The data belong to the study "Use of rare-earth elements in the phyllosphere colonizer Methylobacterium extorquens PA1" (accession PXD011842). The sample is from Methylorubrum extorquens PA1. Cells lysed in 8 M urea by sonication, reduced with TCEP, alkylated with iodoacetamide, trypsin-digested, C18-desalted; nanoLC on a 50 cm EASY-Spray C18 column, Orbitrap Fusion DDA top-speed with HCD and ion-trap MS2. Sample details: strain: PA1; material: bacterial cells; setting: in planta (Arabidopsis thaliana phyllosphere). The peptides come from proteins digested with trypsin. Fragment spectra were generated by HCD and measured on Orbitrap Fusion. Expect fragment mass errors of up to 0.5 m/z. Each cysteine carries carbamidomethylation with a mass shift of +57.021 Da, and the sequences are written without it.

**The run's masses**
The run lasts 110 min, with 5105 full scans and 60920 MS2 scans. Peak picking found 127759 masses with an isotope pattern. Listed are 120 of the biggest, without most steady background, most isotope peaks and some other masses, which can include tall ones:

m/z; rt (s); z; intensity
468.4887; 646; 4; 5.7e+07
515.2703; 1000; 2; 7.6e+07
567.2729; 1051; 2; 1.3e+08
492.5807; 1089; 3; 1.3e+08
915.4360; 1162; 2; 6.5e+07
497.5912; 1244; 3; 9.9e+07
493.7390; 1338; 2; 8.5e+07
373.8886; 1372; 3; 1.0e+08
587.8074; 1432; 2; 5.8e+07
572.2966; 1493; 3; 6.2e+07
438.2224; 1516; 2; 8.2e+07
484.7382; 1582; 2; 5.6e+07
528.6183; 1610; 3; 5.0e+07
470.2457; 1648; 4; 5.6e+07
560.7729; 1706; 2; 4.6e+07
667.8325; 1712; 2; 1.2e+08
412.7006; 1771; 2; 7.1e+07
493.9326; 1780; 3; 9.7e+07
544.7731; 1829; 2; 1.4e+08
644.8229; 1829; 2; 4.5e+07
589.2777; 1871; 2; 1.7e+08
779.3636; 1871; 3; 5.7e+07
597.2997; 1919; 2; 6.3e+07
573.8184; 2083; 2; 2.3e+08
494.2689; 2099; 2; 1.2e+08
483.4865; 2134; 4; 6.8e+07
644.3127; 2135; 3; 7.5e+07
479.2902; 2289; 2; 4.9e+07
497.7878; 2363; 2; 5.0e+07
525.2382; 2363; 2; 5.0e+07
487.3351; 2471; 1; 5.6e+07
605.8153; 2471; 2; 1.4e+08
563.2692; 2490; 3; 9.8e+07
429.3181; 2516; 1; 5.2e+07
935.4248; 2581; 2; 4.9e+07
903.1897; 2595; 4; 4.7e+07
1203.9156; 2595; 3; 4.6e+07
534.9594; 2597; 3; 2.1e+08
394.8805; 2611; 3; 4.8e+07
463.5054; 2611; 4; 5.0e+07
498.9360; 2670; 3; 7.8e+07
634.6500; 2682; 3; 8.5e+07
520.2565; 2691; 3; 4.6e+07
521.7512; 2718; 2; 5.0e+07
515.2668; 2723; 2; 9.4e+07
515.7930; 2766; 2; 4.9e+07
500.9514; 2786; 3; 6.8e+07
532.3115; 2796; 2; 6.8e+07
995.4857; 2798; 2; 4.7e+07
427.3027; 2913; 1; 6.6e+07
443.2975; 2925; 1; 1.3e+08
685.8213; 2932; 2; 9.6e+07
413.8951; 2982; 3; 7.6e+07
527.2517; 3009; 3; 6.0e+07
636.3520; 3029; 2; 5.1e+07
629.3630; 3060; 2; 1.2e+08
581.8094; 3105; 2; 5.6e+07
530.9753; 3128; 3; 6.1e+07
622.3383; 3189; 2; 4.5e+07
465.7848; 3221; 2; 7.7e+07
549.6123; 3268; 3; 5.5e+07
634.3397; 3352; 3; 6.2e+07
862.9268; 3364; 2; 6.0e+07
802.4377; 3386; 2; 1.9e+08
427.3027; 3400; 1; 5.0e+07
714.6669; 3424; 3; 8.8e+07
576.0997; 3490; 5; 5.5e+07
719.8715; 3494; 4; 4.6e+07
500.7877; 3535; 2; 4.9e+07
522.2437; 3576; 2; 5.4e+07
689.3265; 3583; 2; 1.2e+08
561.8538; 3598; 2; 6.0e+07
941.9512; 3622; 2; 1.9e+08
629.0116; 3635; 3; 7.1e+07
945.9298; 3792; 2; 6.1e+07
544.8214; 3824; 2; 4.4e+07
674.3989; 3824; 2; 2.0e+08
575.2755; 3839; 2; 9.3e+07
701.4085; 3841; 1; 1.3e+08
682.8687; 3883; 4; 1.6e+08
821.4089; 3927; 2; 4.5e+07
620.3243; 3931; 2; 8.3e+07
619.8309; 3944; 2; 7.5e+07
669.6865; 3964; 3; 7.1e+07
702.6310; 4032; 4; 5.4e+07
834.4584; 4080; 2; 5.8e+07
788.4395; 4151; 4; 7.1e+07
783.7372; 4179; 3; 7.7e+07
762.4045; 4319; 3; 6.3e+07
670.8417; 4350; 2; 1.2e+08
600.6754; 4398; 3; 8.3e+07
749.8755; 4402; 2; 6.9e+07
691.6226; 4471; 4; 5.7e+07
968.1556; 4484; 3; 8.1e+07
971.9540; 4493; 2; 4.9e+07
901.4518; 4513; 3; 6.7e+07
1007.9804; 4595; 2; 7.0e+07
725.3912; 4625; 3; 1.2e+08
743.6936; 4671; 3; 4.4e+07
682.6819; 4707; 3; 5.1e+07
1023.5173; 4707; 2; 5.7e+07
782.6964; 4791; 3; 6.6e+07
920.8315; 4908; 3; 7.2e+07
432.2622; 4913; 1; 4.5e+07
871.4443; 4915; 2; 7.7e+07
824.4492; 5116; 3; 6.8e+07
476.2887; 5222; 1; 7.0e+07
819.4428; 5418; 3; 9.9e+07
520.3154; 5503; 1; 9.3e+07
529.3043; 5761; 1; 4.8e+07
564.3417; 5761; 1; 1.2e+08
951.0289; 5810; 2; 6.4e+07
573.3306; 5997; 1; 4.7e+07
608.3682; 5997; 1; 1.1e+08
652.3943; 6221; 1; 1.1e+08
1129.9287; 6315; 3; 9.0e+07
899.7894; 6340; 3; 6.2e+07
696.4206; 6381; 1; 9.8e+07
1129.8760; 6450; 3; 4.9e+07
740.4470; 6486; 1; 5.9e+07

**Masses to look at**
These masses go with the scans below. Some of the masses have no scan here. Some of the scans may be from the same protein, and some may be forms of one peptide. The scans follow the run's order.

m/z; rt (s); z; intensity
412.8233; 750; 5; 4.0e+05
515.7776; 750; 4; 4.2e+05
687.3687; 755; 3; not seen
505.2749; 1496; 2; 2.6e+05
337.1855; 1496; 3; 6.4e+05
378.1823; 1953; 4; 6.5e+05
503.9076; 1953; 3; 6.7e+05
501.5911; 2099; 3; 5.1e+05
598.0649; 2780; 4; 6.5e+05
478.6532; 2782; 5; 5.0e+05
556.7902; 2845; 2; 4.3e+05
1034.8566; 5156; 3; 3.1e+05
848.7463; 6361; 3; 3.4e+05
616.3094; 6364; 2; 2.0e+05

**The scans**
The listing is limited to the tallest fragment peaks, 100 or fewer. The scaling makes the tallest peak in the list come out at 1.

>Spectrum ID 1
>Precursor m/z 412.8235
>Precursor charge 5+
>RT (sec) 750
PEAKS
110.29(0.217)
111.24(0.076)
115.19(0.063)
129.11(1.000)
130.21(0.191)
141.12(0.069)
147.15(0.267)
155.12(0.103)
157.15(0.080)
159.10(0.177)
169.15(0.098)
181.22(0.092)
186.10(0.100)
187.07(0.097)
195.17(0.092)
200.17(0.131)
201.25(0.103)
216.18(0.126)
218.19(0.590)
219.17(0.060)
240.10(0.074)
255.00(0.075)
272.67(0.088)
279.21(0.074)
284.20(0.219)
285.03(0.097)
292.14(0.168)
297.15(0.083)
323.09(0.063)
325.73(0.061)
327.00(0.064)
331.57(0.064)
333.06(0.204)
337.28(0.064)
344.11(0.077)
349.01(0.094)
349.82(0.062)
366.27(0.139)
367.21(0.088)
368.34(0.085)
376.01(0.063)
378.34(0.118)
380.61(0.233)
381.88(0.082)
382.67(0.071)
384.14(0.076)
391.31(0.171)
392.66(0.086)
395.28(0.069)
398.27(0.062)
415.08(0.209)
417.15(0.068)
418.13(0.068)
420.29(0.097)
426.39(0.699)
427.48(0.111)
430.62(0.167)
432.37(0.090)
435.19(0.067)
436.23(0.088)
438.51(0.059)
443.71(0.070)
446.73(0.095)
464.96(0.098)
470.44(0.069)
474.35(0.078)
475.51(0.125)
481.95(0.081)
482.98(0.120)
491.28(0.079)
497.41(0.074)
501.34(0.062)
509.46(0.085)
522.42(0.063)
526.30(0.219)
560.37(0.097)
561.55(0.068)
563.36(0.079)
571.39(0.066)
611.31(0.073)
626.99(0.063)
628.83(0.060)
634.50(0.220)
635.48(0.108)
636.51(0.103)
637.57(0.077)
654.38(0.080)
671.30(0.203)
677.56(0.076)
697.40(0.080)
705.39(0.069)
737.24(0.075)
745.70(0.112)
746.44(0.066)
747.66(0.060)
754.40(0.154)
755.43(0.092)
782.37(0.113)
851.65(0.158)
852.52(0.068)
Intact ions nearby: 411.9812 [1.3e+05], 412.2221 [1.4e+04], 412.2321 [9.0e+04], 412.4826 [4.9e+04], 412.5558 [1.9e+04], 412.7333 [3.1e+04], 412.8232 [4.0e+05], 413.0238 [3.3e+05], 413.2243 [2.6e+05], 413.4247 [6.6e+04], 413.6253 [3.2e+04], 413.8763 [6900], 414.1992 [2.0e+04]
What it could be:
  VSQGAKPGEGGQLPGHKVDAK: 0.99
Source protein: Glutamate synthase [NADPH] large chain (BK022_15095, A0A1S1P404, Methylorubrum extorquens)
Interpreted peaks: y1-H2O 129.11, y8++ 426.39, y2 218.19, y1 147.15, y3 333.06, a2 159.10, y8 851.65, y7 754.40, y2-H2O 200.17, y9++ 482.98, y15++ 745.70, b2-H2O 169.15, y5 560.37, y7 iso1 755.43, y4 432.37, b3-H2O 297.15, y6 697.40, y8 iso1 852.52, b6 571.39

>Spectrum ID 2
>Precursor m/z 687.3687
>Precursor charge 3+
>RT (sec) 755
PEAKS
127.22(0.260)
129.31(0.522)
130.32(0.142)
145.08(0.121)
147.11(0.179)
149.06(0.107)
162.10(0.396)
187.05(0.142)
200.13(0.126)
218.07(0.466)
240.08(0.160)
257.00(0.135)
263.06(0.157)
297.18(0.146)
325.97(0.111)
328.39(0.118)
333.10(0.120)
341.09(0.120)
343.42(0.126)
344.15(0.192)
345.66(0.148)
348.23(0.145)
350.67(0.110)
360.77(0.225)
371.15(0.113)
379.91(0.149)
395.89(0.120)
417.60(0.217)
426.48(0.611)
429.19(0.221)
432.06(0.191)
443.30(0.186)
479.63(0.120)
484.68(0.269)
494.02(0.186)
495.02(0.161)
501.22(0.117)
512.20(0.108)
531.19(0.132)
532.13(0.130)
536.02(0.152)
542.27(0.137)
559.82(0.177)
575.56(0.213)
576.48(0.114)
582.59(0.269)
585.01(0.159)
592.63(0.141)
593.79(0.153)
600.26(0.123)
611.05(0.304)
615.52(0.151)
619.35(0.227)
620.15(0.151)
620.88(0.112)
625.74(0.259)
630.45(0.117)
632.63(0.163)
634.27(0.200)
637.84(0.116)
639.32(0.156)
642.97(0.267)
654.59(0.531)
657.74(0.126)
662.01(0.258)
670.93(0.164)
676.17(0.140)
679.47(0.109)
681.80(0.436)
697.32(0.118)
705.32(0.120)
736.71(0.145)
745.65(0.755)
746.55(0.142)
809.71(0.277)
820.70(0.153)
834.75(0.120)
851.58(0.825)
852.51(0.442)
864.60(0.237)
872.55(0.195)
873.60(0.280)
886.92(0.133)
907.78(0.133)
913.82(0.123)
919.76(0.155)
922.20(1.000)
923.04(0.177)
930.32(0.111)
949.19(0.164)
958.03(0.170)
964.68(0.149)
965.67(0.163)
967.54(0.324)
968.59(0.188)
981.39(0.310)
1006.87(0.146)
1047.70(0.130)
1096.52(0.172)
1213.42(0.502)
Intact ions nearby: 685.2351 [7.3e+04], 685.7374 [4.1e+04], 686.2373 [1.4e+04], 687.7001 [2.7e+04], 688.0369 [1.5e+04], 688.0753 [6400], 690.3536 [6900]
The same neutral mass as scan 1, in a different charge state and at about the same time. Shared peaks include scan 1's y1, y2, y3, y4, y8, y8++ and y15++.
What it could be:
  VSQGAKPGEGGQLPGHKVDAK: 0.99
Source protein: Glutamate synthase [NADPH] large chain (BK022_15095, A0A1S1P404, Methylorubrum extorquens)
Interpreted peaks: b19++ 922.20, y8 851.58, y15++ 745.65, y8++ 426.48, y2 218.07, y8 iso1 852.51, y20++ 981.39, y18++ 873.60, y16++ 809.71, b11++ 484.68, b18++ or y18-H2O++ 864.60, y11++ 575.56, y4 432.06, b5 443.30, y1 147.11, b12 1096.52, y9 964.68, b3-H2O 297.18, b2 187.05, y2-H2O 200.13, y3 333.10

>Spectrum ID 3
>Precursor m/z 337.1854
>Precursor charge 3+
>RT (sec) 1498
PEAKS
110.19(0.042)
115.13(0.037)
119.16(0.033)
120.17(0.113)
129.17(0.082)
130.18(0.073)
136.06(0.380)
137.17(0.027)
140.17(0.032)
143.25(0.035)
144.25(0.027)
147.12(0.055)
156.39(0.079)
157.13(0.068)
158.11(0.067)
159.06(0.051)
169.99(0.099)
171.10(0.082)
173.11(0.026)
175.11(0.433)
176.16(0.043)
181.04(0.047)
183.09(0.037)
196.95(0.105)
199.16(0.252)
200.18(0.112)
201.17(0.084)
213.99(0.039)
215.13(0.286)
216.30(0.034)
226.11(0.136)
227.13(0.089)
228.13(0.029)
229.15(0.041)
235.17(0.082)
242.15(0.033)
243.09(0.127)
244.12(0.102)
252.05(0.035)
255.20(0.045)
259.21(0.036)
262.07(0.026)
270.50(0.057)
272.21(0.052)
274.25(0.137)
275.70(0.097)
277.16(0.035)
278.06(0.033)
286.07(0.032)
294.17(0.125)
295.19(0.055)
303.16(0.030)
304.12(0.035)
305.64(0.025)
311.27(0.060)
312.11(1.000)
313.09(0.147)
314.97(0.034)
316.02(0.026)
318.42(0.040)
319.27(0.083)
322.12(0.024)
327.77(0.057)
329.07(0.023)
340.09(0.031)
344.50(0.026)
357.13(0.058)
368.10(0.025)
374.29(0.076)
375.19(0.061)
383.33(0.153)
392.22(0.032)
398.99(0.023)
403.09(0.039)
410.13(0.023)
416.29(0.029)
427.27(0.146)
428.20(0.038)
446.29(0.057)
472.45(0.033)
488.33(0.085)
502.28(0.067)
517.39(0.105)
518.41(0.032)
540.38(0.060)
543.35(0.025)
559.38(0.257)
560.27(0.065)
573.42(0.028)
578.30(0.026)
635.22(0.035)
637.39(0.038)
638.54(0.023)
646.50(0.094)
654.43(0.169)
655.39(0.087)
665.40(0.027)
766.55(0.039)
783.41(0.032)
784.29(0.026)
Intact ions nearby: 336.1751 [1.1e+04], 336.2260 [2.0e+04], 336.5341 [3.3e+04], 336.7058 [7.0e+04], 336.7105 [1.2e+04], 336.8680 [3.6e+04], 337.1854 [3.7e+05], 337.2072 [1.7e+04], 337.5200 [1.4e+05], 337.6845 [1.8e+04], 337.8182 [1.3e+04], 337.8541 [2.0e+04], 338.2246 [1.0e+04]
What it could be:
  ILENIDHR: 0.98
Source protein: Glutamate synthase [NADPH] large chain (BK022_15095, A0A1S1P404, Methylorubrum extorquens)
Interpreted peaks: y2 312.11, y1 175.11, a2 199.16, y5 654.43, y6-H2O++ 383.33, y3 427.27, y2-H2O 294.17, y5 iso1 655.39, y3 iso1 428.20, y6 783.41

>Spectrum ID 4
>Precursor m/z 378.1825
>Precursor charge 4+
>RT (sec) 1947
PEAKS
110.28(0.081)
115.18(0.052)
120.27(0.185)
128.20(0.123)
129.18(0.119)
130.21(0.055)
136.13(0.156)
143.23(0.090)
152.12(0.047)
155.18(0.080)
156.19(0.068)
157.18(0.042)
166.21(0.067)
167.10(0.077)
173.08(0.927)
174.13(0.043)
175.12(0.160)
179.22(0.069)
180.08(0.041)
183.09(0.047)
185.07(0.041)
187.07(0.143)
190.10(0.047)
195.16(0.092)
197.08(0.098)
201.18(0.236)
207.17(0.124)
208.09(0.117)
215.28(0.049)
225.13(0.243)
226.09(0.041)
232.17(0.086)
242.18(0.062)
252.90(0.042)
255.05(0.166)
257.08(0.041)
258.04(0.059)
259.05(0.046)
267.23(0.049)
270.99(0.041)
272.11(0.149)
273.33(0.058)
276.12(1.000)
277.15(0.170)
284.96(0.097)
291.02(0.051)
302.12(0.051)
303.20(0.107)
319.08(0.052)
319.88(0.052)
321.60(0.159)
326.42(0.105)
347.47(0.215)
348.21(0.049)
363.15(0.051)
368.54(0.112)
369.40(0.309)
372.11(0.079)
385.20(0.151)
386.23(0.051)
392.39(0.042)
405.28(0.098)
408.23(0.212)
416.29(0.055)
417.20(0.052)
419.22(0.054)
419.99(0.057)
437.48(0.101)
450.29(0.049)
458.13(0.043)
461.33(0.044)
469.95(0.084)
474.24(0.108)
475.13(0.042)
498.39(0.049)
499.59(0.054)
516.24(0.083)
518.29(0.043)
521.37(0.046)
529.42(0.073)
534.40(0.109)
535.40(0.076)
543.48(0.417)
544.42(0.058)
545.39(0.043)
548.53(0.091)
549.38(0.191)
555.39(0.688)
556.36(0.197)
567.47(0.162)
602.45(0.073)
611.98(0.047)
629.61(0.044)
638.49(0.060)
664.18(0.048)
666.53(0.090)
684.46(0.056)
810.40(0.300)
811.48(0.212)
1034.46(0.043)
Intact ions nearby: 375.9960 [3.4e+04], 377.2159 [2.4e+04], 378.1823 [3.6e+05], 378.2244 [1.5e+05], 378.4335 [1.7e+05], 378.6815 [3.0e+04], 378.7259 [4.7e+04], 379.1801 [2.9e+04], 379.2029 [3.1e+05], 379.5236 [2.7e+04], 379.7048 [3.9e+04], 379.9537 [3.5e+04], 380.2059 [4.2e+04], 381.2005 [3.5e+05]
What it could be:
  SISHFEDRFDTR: 0.98
Source protein: Glutamate synthase [NADPH] large chain (BK022_15095, A0A1S1P404, Methylorubrum extorquens)
Interpreted peaks: y2 276.12, a2 173.08, y8++ 543.48, b2 201.18, F immonium 120.27, y1 175.12, y8-H2O++ 534.40, y10+++ 437.48, y6++ 405.28, y7++ 469.95, H immonium 110.28, b2-H2O 183.09, y9++ 611.98

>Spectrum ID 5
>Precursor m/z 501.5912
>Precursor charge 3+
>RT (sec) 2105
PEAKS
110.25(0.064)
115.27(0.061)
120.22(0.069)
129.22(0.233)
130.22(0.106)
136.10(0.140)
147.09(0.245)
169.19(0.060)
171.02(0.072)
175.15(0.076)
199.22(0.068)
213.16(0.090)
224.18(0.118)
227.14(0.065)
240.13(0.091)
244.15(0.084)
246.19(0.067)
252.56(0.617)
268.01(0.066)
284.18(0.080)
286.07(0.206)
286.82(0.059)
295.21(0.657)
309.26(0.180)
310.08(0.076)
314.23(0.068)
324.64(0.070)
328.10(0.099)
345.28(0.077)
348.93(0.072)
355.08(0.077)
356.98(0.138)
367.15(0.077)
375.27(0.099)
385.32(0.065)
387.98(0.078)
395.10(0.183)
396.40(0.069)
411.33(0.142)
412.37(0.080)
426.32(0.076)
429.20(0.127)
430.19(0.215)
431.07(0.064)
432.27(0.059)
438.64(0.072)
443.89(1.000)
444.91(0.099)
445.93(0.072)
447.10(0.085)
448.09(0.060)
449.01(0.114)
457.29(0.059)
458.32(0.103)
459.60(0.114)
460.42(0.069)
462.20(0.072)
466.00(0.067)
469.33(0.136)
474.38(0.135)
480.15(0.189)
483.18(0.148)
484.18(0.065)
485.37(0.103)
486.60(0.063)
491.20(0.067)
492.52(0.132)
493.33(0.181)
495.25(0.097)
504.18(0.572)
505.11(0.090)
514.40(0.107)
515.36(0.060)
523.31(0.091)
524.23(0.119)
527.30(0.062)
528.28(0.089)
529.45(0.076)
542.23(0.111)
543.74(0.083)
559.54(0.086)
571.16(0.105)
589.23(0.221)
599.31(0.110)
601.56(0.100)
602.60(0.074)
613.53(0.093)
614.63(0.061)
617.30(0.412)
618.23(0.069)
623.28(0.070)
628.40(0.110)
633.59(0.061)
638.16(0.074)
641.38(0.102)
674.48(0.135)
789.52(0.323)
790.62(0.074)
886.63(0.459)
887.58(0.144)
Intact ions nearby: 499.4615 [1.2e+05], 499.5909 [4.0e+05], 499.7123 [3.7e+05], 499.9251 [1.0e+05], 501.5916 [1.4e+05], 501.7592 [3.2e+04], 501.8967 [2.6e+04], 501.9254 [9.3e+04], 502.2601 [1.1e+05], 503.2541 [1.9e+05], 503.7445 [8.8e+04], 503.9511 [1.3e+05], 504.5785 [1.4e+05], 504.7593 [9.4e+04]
What it could be:
  HGHDGLPDDTIVVK: 0.99
Source protein: Glutamate synthase [NADPH] large chain (BK022_15095, A0A1S1P404, Methylorubrum extorquens)
Interpreted peaks: y8++ 443.89, b5++ 252.56, b5 504.18, y8 886.63, b6 617.30, y7 789.52, y1 147.09, b6++ 309.26, y8 iso1 887.58, y6 674.48, b4-H2O 429.20, b4++ 224.18, b6-H2O 599.31, b10-H2O++ 514.40, y4 458.32, b10++ 523.31, b5 iso1 505.11, y5 559.54, y3 345.28, y7 iso1 790.62, b6 iso1 618.23, b3-H2O 314.23, y2 246.19

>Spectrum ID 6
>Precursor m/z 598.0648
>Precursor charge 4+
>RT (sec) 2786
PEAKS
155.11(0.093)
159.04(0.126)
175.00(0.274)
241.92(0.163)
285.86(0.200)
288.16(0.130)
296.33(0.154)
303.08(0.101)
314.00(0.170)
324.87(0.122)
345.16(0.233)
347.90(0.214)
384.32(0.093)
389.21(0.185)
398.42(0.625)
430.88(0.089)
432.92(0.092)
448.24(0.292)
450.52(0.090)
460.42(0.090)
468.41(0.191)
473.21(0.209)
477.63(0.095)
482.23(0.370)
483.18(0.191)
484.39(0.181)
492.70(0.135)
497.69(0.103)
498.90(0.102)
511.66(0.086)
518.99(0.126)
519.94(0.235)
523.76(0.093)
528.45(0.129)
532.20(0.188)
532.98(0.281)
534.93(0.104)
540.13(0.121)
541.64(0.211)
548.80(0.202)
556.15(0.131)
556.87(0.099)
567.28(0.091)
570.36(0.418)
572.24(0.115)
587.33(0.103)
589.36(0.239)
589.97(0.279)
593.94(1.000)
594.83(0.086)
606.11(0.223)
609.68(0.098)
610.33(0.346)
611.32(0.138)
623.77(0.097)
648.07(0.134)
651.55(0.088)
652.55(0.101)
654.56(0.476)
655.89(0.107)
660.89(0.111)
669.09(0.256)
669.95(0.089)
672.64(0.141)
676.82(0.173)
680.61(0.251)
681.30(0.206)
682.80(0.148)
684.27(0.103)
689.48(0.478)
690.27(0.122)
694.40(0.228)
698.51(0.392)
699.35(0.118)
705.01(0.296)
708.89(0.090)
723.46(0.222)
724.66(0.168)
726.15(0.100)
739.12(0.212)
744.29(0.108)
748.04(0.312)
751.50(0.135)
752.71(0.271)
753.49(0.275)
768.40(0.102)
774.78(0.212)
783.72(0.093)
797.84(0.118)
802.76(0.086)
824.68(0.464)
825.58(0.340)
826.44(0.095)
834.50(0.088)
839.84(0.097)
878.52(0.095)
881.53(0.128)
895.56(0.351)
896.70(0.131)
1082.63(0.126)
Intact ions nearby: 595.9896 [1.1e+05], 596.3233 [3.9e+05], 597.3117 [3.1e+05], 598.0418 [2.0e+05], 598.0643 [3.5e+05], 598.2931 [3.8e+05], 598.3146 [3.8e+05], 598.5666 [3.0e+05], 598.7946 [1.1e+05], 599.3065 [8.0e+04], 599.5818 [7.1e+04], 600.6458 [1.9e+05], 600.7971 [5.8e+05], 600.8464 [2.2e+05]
What it could be:
  LRGETHTWTPDTVATLQHAVR: 0.99
Source protein: Glutamate synthase [NADPH] large chain (BK022_15095, A0A1S1P404, Methylorubrum extorquens)
Interpreted peaks: b7++ 398.42, b12-H2O++ 689.48, y12++ 654.56, y7 824.68, b12++ 698.51, y4 482.23, y8 895.56, y5 610.33, b13++ 748.04, y13++ 705.01, y1 175.00, y3 345.16, b6 694.40, y6 723.46, b6++ 347.90, y5 iso1 611.32, b11++ 648.07, y8 iso1 896.70, W immonium 159.04, b9 1082.63, y14++ 797.84, b14++ 783.72

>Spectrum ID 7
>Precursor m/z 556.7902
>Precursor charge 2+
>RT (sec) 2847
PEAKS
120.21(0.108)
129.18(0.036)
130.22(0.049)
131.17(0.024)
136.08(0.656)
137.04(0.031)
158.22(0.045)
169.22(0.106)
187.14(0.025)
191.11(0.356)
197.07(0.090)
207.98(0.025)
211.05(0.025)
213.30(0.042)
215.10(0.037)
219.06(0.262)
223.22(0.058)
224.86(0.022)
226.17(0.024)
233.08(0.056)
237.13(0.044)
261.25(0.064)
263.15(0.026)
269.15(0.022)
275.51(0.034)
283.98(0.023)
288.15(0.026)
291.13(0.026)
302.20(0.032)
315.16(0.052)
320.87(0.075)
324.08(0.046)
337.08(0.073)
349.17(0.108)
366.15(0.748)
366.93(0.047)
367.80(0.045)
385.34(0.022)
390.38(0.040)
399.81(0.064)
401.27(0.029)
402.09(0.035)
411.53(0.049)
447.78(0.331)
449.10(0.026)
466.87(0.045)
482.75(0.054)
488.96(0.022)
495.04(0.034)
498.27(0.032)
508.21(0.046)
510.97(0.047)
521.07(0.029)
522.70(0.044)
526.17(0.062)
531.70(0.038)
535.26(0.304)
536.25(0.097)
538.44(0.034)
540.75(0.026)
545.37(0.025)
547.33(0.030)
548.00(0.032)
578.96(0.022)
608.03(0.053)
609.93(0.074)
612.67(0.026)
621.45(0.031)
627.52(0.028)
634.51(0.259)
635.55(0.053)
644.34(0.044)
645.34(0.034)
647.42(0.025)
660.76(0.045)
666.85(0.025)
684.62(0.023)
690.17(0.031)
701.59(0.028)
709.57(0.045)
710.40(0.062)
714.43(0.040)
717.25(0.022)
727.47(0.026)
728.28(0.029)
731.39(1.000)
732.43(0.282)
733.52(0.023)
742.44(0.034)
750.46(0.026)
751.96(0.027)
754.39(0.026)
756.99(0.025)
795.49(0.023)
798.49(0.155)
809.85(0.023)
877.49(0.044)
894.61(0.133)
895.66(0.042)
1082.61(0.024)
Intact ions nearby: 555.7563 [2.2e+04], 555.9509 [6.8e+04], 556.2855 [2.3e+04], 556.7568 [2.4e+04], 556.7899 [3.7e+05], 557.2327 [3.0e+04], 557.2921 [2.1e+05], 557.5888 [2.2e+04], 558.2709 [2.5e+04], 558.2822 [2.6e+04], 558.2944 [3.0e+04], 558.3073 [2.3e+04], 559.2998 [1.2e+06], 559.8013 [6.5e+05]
What it could be:
  AFYPVSVSSR: 0.99
Source protein: Glutamate synthase [NADPH] large chain (BK022_15095, A0A1S1P404, Methylorubrum extorquens)
Interpreted peaks: y7 731.39, y7++ 366.15, Y immonium 136.08, a2 191.11, y8++ 447.78, y5 535.26, y7 iso1 732.43, b2 219.06, y6 634.51, y8 894.61, y3 349.17, F immonium 120.21, y5 iso1 536.25, y6 iso1 635.55, y8 iso1 895.66

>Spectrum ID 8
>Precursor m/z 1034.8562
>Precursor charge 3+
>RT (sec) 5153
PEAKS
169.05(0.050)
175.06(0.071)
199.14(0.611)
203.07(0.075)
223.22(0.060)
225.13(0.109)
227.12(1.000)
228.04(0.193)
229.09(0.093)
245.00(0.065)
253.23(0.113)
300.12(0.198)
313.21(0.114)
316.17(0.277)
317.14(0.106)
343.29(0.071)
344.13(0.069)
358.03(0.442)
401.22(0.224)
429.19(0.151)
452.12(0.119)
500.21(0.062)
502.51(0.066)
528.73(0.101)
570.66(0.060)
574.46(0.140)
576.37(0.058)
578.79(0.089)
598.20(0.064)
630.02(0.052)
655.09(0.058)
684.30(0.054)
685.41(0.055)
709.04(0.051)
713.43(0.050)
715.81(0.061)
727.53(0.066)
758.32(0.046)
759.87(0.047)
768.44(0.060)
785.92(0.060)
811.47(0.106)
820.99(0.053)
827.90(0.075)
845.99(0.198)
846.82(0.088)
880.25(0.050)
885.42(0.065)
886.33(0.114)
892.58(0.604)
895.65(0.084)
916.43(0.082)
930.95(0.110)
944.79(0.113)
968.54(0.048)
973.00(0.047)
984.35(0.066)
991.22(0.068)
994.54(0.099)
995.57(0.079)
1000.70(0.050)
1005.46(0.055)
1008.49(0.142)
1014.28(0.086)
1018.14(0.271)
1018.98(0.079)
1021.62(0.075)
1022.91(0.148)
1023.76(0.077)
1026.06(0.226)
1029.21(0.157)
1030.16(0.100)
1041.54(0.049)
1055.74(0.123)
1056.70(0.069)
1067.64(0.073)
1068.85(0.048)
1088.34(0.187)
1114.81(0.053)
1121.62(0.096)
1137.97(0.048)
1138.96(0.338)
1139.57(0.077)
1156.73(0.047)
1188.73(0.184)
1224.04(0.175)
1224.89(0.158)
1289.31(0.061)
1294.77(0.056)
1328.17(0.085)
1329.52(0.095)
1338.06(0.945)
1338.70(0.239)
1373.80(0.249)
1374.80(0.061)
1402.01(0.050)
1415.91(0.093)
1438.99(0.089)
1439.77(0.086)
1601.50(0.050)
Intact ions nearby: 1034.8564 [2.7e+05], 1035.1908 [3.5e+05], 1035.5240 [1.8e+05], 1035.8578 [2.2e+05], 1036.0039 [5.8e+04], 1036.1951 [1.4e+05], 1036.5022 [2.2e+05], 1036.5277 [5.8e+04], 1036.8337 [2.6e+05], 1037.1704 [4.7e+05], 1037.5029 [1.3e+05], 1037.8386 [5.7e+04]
What it could be:
  LLMAPMAVTGQEAVGSMGSDTPLSALSDKPK: 0.99
Source protein: Glutamate synthase [NADPH] large chain (BK022_15095, A0A1S1P404, Methylorubrum extorquens)
Interpreted peaks: b2 227.12, y27++ 1338.06, a2 199.14, y27+++ 892.58, b3 358.03, y23++ 1138.96, a4 401.22, y17++ 845.99, y22++ 1088.34, y25++ 1224.04, prec-H2O+++ 1029.21, b4 429.19, y5 574.46, y10 1055.74, y19++ 930.95, y14 1415.91, y11++ 578.79, y29++ 1438.99, y18++ 895.65, b19++ 916.43, y11-NH3 1139.57, y10 iso1 1056.70, y26++ 1289.31, y11 1156.73, y7 758.32

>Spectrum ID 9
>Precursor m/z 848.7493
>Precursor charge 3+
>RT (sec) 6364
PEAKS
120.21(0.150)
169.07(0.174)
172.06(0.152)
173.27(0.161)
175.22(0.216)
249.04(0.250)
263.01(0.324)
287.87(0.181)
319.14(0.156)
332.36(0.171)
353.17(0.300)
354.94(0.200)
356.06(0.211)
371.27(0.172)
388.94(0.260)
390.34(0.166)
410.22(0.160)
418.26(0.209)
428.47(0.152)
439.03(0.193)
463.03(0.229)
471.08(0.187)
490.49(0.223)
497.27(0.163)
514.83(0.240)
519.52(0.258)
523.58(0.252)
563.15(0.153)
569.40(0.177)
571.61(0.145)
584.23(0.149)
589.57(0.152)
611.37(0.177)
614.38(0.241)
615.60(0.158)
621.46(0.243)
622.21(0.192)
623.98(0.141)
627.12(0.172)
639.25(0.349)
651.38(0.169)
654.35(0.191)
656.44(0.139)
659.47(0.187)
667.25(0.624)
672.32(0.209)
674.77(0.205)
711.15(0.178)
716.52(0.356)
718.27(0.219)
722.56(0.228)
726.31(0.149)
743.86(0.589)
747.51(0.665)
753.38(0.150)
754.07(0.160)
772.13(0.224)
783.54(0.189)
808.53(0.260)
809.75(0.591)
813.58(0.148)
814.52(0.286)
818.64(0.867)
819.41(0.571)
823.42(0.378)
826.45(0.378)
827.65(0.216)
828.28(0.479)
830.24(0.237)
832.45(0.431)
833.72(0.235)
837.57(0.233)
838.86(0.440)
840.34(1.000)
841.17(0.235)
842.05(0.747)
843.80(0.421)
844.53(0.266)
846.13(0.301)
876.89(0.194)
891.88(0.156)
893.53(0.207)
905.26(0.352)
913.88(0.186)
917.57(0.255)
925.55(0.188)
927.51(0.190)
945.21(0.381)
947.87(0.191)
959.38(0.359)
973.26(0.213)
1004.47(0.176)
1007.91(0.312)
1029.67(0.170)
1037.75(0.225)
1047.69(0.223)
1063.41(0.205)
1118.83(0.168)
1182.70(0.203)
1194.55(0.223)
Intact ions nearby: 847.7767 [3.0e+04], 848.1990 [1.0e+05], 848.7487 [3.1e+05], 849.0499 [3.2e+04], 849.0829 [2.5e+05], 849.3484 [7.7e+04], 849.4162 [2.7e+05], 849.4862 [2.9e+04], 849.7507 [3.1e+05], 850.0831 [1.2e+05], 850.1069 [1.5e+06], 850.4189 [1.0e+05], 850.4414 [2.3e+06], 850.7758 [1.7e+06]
What it could be:
  DFFGTATTVEGIGMAEVAQETTLR: 0.99
Source protein: Glutamate synthase [NADPH] large chain (BK022_15095, A0A1S1P404, Methylorubrum extorquens)
Interpreted peaks: y7 818.64, y6 747.51, b8-H2O 823.42, b6 639.25, b2 263.01, b16++ 814.52, y8 917.57, y4 490.49, y1 175.22, b3 410.22, F immonium 120.21

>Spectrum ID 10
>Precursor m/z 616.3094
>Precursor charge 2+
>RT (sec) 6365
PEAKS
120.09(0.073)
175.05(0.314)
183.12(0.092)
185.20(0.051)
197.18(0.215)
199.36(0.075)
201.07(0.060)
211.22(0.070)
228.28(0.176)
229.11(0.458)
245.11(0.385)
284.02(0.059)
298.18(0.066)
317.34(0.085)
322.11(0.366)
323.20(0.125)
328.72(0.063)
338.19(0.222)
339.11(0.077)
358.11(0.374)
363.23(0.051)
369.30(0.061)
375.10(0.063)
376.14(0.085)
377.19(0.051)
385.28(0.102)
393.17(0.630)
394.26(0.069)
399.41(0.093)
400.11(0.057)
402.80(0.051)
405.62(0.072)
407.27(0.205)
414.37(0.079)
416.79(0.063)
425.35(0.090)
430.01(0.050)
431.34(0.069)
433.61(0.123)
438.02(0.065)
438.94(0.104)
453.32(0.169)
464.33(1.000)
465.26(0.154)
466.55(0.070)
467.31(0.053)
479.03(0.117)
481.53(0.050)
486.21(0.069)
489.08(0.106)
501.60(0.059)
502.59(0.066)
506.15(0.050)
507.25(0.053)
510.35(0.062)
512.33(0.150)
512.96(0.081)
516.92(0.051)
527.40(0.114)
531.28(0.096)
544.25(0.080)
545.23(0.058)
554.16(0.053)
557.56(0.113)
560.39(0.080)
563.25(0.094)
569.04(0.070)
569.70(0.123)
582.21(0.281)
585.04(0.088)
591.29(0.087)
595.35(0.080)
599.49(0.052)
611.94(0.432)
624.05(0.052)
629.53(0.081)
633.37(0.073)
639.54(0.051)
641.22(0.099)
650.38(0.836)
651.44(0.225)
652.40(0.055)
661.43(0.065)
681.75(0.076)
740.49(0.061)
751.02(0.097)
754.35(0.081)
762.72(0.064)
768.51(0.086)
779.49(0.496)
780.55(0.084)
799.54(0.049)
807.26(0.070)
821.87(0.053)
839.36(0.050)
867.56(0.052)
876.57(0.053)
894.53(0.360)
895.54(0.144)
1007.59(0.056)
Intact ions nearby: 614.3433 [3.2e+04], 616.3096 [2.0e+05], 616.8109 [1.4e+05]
What it could be:
  [-17.0265]-QILDEWAAFR: 0.99
Source protein: Glutamate synthase [NADPH] large chain (BK022_15095, A0A1S1P404, Methylorubrum extorquens)
Interpreted peaks: y4 464.33, y5 650.38, y3 393.17, y6 779.49, y2 322.11, y7 894.53, y1 175.05, b5 582.21, y5 iso1 651.44, b3 338.19, a2 197.18, b4 453.32, y4 iso1 465.26, y7 iso1 895.54, a4 425.35, b6 768.51, y3-NH3 376.14, y6 iso1 780.55, y5-NH3 633.37, F immonium 120.09, y3 iso1 394.26, y8 1007.59, b7 839.36

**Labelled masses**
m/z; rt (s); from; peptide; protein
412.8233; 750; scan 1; VSQGAKPGEGGQLPGHKVDAK; Glutamate synthase [NADPH] large chain (A0A1S1P404)
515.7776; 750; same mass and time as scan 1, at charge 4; VSQGAKPGEGGQLPGHKVDAK; Glutamate synthase [NADPH] large chain (A0A1S1P404)
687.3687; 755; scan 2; VSQGAKPGEGGQLPGHKVDAK; Glutamate synthase [NADPH] large chain (A0A1S1P404)
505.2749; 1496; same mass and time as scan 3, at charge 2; ILENIDHR; Glutamate synthase [NADPH] large chain (A0A1S1P404)
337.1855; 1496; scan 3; ILENIDHR; Glutamate synthase [NADPH] large chain (A0A1S1P404)
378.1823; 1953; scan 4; SISHFEDRFDTR; Glutamate synthase [NADPH] large chain (A0A1S1P404)
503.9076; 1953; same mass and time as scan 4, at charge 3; SISHFEDRFDTR; Glutamate synthase [NADPH] large chain (A0A1S1P404)
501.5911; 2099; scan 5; HGHDGLPDDTIVVK; Glutamate synthase [NADPH] large chain (A0A1S1P404)
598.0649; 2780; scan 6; LRGETHTWTPDTVATLQHAVR; Glutamate synthase [NADPH] large chain (A0A1S1P404)
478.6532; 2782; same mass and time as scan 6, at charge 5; LRGETHTWTPDTVATLQHAVR; Glutamate synthase [NADPH] large chain (A0A1S1P404)
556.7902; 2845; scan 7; AFYPVSVSSR; Glutamate synthase [NADPH] large chain (A0A1S1P404)
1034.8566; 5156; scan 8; LLMAPMAVTGQEAVGSMGSDTPLSALSDKPK; Glutamate synthase [NADPH] large chain (A0A1S1P404)
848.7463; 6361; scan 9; DFFGTATTVEGIGMAEVAQETTLR; Glutamate synthase [NADPH] large chain (A0A1S1P404)
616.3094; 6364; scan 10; [-17.0265]-QILDEWAAFR; Glutamate synthase [NADPH] large chain (A0A1S1P404)

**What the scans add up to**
- Scans 1, 2, 3, 4, 5, 6, 7, 8, 9 and 10: 9 peptides of Glutamate synthase [NADPH] large chain (BK022_15095, A0A1S1P404, Methylorubrum extorquens). These scans cover residues 74-81, 220-229, 514-544, 612-623, 793-816, 841-861, 996-1016, 1320-1333 and 1535-1544 of its 1572 residues.